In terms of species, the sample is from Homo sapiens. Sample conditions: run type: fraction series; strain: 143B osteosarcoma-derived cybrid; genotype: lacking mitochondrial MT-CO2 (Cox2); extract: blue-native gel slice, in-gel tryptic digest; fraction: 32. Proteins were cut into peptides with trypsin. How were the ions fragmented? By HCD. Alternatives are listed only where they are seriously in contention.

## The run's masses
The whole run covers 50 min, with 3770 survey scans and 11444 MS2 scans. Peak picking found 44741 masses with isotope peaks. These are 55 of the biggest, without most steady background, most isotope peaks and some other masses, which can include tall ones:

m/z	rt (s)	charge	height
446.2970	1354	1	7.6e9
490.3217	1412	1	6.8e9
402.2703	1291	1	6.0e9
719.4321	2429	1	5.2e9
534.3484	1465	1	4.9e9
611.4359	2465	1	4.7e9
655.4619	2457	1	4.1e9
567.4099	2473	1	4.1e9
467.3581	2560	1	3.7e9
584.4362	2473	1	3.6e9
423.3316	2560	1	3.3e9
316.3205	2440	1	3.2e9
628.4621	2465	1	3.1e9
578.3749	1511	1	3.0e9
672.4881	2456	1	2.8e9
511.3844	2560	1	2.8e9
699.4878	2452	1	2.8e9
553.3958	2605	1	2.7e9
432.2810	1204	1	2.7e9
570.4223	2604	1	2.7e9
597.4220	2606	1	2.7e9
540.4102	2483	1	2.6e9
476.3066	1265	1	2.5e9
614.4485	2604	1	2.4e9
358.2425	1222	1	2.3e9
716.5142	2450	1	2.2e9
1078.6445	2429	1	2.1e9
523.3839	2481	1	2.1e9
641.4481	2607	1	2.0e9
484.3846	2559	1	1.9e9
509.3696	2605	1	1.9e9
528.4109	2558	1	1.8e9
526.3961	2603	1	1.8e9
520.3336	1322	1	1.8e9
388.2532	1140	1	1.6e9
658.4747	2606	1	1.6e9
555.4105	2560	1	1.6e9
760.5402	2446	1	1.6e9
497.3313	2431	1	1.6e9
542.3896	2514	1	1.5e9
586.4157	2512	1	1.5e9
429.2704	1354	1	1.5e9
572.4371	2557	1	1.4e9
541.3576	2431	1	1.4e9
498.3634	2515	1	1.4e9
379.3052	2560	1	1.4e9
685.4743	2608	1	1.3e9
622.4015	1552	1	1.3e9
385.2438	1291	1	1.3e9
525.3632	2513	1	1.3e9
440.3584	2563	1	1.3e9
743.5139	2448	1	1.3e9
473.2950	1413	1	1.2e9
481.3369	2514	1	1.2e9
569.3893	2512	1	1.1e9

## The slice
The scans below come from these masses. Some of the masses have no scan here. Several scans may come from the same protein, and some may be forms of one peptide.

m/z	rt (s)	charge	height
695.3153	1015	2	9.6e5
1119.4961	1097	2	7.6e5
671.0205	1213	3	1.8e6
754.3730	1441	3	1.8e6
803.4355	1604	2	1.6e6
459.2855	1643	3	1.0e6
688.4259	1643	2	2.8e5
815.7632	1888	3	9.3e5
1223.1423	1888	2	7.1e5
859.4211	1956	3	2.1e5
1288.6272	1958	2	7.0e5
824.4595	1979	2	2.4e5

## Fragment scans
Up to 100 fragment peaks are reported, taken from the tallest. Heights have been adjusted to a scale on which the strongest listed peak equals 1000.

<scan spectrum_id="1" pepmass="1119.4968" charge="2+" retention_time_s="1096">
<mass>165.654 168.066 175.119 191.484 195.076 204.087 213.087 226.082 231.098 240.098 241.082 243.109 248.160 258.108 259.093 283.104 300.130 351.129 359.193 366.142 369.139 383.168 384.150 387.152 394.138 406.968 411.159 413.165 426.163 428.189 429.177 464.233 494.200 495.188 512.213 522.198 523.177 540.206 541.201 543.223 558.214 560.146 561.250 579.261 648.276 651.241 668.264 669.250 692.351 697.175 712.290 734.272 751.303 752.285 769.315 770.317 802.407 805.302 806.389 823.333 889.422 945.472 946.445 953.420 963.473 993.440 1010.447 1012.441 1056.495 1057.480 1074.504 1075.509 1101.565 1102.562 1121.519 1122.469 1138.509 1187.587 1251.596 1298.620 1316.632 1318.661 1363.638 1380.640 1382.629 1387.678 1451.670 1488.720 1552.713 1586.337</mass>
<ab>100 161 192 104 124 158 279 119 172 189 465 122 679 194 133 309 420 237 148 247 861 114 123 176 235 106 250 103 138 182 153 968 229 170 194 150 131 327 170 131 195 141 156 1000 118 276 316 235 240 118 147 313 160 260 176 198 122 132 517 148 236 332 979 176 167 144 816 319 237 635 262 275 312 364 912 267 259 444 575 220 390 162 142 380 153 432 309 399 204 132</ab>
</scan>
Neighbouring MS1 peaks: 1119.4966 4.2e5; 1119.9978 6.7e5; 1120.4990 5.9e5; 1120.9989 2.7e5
Assignments: a2 (231.098) | b2-H2O (241.082) | y2 (248.160) | b2 (259.093) | int(QGN) (300.130) | y3-H2O (359.193) | b3-H2O (369.139) | b3 (387.152) | b4-H2O (426.163) | int(QGNQ) (428.189) | int(EQGN) (429.177) | y4 (464.233) | b5-H2O (540.206) | b5 (558.214) | y5-H2O (561.250) | y5 (579.261) | b6-H2O (668.264) | b6-NH3 (669.250) | y6 (692.351) | b7-H2O (769.315) | y7 (806.389) | y8-CH4SO (889.422) | y9-CH4SO (946.445) | y8 (953.420) | y9 (1010.447) | y10-CH4SO (1074.504) | y10-CH4SO iso1 (1075.509) | y10 (1138.509) | y11-CH4SO (1187.587) | y11 (1251.596) | y12-CH4SO (1316.632) | y12 (1380.640) | y13-CH4SO (1387.678) | y13 (1451.670) | y14-CH4SO (1488.720) | y14 (1552.713)
Candidate: EEQGNQTAELQGM[Oxidation]NIDSETK (firm)

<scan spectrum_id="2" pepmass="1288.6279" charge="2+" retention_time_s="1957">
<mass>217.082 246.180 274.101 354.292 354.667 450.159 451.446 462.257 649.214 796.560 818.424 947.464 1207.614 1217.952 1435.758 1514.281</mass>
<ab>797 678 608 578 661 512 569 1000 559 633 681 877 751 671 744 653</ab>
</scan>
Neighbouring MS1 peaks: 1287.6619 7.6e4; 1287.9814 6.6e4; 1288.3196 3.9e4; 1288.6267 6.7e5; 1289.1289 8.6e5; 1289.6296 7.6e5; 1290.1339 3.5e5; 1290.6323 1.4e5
Assignments: b2 (217.082) | y2 (246.180) | b3 (274.101) | int(GYND) (450.159) | y4 (462.257) | b6-NH3 (649.214) | y7 (818.424) | y8 (947.464) | y10 (1207.614)
Candidate: SEGYNDLSLYNLFLEENISEVK (good)

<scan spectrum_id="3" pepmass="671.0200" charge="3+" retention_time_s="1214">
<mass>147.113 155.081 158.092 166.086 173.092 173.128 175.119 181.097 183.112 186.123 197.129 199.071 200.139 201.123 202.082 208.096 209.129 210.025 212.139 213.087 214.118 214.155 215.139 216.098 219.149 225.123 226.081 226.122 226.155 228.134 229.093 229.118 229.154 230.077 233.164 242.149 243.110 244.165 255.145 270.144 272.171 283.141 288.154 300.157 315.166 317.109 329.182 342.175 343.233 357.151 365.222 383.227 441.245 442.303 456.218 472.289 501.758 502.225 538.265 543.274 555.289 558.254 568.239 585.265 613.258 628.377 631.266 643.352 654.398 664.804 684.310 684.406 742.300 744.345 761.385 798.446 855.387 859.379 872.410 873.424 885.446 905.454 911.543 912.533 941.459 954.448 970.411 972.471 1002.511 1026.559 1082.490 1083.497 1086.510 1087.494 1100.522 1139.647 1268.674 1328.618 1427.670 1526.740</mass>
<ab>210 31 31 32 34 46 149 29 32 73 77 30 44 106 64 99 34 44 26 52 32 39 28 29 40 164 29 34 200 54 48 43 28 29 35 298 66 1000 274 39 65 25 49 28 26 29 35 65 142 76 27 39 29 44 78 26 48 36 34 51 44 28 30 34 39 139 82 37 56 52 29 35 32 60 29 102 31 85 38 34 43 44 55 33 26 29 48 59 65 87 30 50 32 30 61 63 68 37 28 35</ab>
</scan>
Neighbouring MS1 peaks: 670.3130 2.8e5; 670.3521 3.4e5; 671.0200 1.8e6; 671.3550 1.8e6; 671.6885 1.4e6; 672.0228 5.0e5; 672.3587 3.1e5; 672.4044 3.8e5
Assignments: y1 (147.113) | a2 (214.155) | b2-NH3 (225.123) | y2-H2O (226.155) | b2 (242.149) | y2 (244.165) | int(GKE) (315.166) | int(SND) (317.109) | b3 (329.182) | int(INN) (342.175) | y3 (343.233) | int(NNQ) (357.151) | int(NQVV) (441.245) | y4 (442.303) | int(NNQV) (456.218) | b5 (558.254) | y6 (684.406) | y7 (798.446) | b8-NH3 (855.387) | b8 (872.410) | y16 2+ (885.446) | y9 (1026.559) | b10-NH3 (1083.497) | b10 (1100.522) | y10 (1139.647) | y11 (1268.674)
Candidate: IQSNDGKELDINNQVVPK (firm)

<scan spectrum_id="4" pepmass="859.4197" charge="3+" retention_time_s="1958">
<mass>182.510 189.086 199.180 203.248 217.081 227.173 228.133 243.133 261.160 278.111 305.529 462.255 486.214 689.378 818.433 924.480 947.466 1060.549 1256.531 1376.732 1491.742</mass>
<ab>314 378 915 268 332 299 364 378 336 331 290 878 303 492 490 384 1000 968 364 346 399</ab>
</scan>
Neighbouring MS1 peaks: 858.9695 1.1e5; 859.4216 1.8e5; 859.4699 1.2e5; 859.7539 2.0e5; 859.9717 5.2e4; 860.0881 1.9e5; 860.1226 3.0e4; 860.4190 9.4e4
Same neutral mass as scan 2, in a different charge state and at about the same time. The peaks in common include scan 2's b2, y4, y7 and y8.
Assignments: a2 (189.086) | b2 (217.081) | int(NL) (228.133) | int(LE) (243.133) | int(LF) (261.160) | int(YN) (278.111) | y4 (462.255) | y6 (689.378) | y7 (818.433) | y8 (947.466) | y9 (1060.549) | b11 (1256.531)
Candidate: SEGYNDLSLYNLFLEENISEVK (good)

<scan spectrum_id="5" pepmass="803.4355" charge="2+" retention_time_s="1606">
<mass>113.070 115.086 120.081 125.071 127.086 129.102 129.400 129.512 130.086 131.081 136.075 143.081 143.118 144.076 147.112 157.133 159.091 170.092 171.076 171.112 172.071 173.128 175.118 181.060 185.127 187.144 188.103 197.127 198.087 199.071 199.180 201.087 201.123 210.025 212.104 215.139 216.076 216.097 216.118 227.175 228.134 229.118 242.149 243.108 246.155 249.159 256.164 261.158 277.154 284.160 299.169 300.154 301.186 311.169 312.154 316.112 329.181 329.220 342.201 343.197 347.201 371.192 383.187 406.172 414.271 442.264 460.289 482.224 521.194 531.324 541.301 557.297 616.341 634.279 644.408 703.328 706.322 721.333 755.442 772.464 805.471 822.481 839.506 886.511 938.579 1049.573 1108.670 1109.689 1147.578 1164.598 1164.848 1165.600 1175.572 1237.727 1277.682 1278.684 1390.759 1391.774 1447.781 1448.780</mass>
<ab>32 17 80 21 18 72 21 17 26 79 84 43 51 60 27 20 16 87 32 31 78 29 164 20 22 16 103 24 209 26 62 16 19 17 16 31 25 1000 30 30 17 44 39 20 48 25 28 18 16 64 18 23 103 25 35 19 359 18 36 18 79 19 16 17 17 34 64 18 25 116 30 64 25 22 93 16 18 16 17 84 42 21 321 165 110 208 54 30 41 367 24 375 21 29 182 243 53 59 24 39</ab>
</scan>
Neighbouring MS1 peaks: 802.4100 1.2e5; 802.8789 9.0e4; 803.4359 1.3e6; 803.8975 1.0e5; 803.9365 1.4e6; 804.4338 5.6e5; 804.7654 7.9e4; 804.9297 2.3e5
Assignments: a1 (131.081) | immonium Y (136.075) | int(GL-CO) (143.118) | int(LA-CO) (157.133) | int(GL) (171.112) | y1 (175.118) | int(LA) (185.127) | int(LT-CO) (187.144) | a2 (188.103) | int(LT-H2O) (197.127) | b2-H2O (198.087) | int(LI-CO) (199.180) | int(ID-CO) (201.123) | int(LT) (215.139) | b2 (216.097) | int(LI) (227.175) | int(ID) (229.118) | int(QL) (242.149) | int(NQ) (243.108) | y2 (246.155) | a3 (301.186) | b3-H2O (311.169) | b3 (329.181) | int(LID) (342.201) | y3 (347.201) | int(YNQ) (406.172) | a4 (414.271) | b4 (442.264) | y4 (460.289) | int(DYNQ) (521.194) | y5 (531.324) | b5 (557.297) | y6 (644.408) | y7-NH3 (755.442) | y7 (772.464) | y8 (886.511) | y9 (1049.573) | y10-NH3 (1147.578) | y10 (1164.598) | y10 iso1 (1165.600) | y11 (1277.682) | y11 iso1 (1278.684) | y12 (1390.759) | y12 iso1 (1391.774) | y13 (1447.781) | y13 iso1 (1448.780)
Candidate: [Carbamidomethyl]-TGLIDYNQLALTAR (good)

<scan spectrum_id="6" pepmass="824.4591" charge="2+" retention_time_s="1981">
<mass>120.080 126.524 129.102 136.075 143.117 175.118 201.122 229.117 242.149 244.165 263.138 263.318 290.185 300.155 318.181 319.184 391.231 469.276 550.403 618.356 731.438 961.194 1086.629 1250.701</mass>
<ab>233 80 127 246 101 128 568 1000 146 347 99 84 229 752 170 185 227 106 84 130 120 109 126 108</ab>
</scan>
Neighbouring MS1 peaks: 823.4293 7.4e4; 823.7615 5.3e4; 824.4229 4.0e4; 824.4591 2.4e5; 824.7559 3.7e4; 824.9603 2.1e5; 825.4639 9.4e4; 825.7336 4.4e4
Assignments: immonium F (120.080) | y1-H2O (129.102) | immonium Y (136.075) | a2 (201.122) | b2 (229.117) | int(QL) (242.149) | y2 (244.165) | int(VY) (263.138) | b3 (300.155) | y3 (391.231) | int(NQLL) (469.276) | y5 (618.356) | y6 (731.438) | y9 (1086.629)
Candidate: DLAVYNQLLNIFPK (firm)

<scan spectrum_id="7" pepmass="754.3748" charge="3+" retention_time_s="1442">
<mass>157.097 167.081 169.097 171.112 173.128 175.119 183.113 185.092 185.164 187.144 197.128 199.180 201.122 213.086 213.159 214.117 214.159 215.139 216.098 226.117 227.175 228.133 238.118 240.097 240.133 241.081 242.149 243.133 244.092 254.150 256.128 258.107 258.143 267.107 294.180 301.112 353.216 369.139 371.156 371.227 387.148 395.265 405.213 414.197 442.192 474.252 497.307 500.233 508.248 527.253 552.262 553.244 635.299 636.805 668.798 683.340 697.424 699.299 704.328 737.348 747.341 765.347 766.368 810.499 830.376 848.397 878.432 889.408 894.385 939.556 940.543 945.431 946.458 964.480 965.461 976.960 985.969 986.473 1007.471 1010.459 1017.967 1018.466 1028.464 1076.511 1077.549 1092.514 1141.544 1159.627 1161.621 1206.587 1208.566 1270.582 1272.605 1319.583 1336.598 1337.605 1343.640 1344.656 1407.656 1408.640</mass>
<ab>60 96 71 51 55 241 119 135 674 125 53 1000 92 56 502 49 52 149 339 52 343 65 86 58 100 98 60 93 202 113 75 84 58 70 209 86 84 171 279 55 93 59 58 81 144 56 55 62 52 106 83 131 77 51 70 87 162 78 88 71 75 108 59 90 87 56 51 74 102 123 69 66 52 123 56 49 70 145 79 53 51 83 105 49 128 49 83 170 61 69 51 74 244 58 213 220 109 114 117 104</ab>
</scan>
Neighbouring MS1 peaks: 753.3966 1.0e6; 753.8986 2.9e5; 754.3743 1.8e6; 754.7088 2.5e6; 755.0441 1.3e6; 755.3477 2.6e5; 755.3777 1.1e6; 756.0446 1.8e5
Assignments: a2 (199.180) | b2 (227.175) | y2 (294.180) | int(EEQ-H2O) (369.139) | int(EEQ) (387.148) | y3-H2O (405.213) | y6 2+ (414.197) | int(LEEQ) (500.233) | int(LQHE) (508.248) | y4 (552.262) | y5-CH4SO (635.299) | y5 (699.299) | y11 2+ (704.328) | y16-CH4SO 2+ (985.969) | y16-CH4SO 2+ iso1 (986.473) | y8-H2O (1010.459) | y16 2+ (1017.967) | y16 2+ iso1 (1018.466) | y8 (1028.464) | y9-CH4SO (1077.549) | y9 (1141.544) | y10-CH4SO (1206.587) | y10 (1270.582) | y11 (1407.656)
Candidate: LLEEQLQHEISNKM[Oxidation]EEFK (firm)

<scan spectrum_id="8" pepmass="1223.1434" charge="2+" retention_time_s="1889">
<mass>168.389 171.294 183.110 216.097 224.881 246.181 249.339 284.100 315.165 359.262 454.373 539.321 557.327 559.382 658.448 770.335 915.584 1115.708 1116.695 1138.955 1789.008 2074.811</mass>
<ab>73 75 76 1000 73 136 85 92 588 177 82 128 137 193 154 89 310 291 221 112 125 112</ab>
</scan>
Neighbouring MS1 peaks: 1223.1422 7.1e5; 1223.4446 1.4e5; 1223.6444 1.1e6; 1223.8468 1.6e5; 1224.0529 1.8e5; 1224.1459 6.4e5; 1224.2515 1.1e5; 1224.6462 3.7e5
Assignments: b2 (216.097) | y2 (246.181) | b3 (315.165) | y3 (359.262) | y5 (559.382) | y6 (658.448) | y9 (915.584) | y11 (1115.708)
Candidate: SQVLDDEDSNNITVGSLVTVLVK (good)

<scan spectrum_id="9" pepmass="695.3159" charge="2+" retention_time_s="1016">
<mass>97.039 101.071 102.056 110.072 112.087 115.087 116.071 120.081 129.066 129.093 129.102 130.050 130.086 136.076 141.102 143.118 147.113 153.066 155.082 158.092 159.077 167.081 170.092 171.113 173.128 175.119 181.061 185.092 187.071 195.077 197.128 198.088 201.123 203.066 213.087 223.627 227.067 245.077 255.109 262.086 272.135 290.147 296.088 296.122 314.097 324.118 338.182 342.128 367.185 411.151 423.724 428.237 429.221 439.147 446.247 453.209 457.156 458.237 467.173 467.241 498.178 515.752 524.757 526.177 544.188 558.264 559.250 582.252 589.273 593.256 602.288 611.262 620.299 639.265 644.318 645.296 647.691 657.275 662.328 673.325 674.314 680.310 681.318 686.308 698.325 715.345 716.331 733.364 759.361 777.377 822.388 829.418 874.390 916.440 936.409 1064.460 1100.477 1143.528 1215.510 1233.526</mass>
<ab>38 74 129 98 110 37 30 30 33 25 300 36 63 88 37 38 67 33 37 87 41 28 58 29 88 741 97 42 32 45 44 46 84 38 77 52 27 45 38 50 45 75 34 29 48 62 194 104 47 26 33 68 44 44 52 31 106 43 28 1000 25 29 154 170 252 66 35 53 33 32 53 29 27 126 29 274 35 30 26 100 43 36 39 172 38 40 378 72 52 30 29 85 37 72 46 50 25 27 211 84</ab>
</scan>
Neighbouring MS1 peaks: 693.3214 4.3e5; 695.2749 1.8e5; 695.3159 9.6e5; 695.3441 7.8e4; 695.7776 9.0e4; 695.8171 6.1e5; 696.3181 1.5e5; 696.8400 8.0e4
Assignments: immonium Q (101.071) | immonium E (102.056) | immonium R-NH3 (112.087) | y1-NH3 (158.092) | int(AS) (159.077) | int(SL-CO) (173.128) | y1 (175.119) | a2 (185.092) | b2-H2O (195.077) | int(SL) (201.123) | int(DS) (203.066) | b2 (213.087) | int(ED-H2O) (227.067) | int(ED) (245.077) | y2-H2O (272.135) | y2 (290.147) | b3-H2O (324.118) | b3 (342.128) | y6 2+ (367.185) | y7 2+ (423.724) | y3-H2O (428.237) | y3-NH3 (429.221) | b4-H2O (439.147) | y3 (446.247) | b4 (457.156) | y8-H2O 2+ (458.237) | y8 2+ (467.241) | y9-H2O 2+ (515.752) | y9 2+ (524.757) | b5-H2O (526.177) | b5 (544.188) | y4-NH3 (558.264) | y10 2+ (589.273) | b6-H2O (639.265) | y5-H2O (644.318) | y5-NH3 (645.296) | b6 (657.275) | y5 (662.328) | prec-H2O 2+ (686.308) | y6-H2O (715.345) | y6-NH3 (716.331) | y6 (733.364) | y7-NH3 (829.418) | y8-NH3 (916.440) | b10 (1100.477) | b11 (1215.510)
Candidate: [Gln->pyro-Glu]-QTEDSLASERDR (firm)

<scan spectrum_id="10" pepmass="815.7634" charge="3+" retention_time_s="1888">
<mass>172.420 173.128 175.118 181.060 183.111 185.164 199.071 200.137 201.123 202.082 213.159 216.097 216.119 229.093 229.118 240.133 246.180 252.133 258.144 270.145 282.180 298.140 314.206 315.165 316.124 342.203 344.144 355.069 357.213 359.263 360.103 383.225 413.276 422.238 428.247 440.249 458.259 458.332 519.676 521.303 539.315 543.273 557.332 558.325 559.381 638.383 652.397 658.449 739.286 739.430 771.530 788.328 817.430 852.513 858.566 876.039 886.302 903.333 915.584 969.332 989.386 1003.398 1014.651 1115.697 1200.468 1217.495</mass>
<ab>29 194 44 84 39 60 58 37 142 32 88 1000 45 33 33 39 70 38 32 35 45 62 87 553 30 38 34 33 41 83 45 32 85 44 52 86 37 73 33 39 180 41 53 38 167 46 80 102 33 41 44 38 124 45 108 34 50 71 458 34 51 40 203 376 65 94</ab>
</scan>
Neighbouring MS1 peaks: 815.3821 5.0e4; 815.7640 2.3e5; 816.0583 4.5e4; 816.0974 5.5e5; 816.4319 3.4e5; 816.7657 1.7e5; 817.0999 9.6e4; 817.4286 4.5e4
Same neutral mass as scan 8, at another charge and at about the same time. Recurring here: that scan's b2, b3, y2, y3, y5, y6, y9 and y11.
Assignments: int(TV-CO) (173.128) | int(TV-H2O) (183.111) | int(VL-CO) (185.164) | b2-NH3 (199.071) | int(TV) (201.123) | int(SN) (202.082) | int(VL) (213.159) | b2 (216.097) | int(NN) (229.093) | int(LD) (229.118) | int(TVG-H2O) (240.133) | y2 (246.180) | int(TVG) (258.144) | b3-NH3 (298.140) | int(ITV) (314.206) | b3 (315.165) | int(SNN) (316.124) | int(LDD) (344.144) | int(VGSL) (357.213) | y3 (359.263) | int(DDE) (360.103) | int(LVTV) (413.276) | b4 (428.247) | y4 (458.332) | b5 (543.273) | y5 (559.381) | y6 (658.449) | y7 (771.530) | y8 (858.566) | y9 (915.584) | y10 (1014.651) | y11 (1115.697) | b11-NH3 (1200.468) | b11 (1217.495)
Candidate: SQVLDDEDSNNITVGSLVTVLVK (firm)

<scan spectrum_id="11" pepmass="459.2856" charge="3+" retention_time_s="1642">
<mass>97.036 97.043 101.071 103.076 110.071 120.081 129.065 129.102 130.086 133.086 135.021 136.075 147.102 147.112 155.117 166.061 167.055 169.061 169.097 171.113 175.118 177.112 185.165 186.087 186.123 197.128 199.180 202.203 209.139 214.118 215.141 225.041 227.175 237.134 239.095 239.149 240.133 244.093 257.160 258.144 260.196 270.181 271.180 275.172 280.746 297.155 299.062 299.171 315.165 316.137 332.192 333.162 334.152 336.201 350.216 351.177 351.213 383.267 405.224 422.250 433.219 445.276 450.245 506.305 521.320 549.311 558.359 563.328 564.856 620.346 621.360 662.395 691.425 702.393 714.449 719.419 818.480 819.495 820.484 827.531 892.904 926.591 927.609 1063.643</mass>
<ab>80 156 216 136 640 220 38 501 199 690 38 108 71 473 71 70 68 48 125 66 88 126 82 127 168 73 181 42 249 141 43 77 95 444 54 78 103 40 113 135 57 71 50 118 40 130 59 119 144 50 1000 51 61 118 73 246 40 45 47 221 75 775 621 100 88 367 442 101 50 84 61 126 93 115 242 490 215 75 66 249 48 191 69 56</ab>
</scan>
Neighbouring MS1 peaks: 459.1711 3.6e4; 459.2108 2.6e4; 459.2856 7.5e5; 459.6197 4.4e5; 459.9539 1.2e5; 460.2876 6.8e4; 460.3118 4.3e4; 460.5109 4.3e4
Assignments: immonium Q (101.071) | immonium H (110.071) | y1-H2O (129.102) | y1-NH3 (130.086) | y1 (147.112) | int(LG) (171.113) | int(GQ) (186.087) | a2 (186.123) | int(LL-CO) (199.180) | int(VH-CO) (209.139) | b2 (214.118) | int(LL) (227.175) | int(VH) (237.134) | y2-H2O (257.160) | y2-NH3 (258.144) | int(VLG) (270.181) | y2 (275.172) | int(LGQ) (299.171) | y3-NH3 (315.165) | y3 (332.192) | int(VHV) (336.201) | int(HVL) (350.216) | int(NVH) (351.177) | int(LGVL) (383.267) | a4 (422.250) | b4-NH3 (433.219) | y4 (445.276) | b4 (450.245) | a5 (521.320) | b5 (549.311) | y5 (558.359) | b6 (662.395) | a7 (691.425) | b7-NH3 (702.393) | y7 (714.449) | b7 (719.419) | b8 (818.480) | y8 (827.531) | y9 (926.591)
Candidate: VNVHVLGVLLGQK (good)

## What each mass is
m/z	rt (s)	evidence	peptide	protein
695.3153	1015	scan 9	[Gln->pyro-Glu]-QTEDSLASERDR	KTN1
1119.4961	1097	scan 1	EEQGNQTAELQGM[Oxidation]NIDSETK	PANX1
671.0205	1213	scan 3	IQSNDGKELDINNQVVPK	GOLM2
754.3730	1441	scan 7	LLEEQLQHEISNKM[Oxidation]EEFK	KTN1
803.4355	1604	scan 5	[Carbamidomethyl]-TGLIDYNQLALTAR	SHMT2
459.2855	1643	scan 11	VNVHVLGVLLGQK	SKIC3
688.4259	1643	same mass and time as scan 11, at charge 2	VNVHVLGVLLGQK	SKIC3
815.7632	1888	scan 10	SQVLDDEDSNNITVGSLVTVLVK	SEC63
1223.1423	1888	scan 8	SQVLDDEDSNNITVGSLVTVLVK	SEC63
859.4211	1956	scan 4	SEGYNDLSLYNLFLEENISEVK	PANX1
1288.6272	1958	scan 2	SEGYNDLSLYNLFLEENISEVK	PANX1
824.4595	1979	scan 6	DLAVYNQLLNIFPK	ECSIT

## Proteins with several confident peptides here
- Scans 1, 2 and 4: 2 peptides of Pannexin-1 (PANX1, Q96RD7). These scans cover residues 322-343 and 390-409 of its 426 residues.
- Scans 7 and 9: 2 peptides of Kinectin (KTN1, Q86UP2). These scans cover residues 618-629 and 684-701 of its 1357 residues.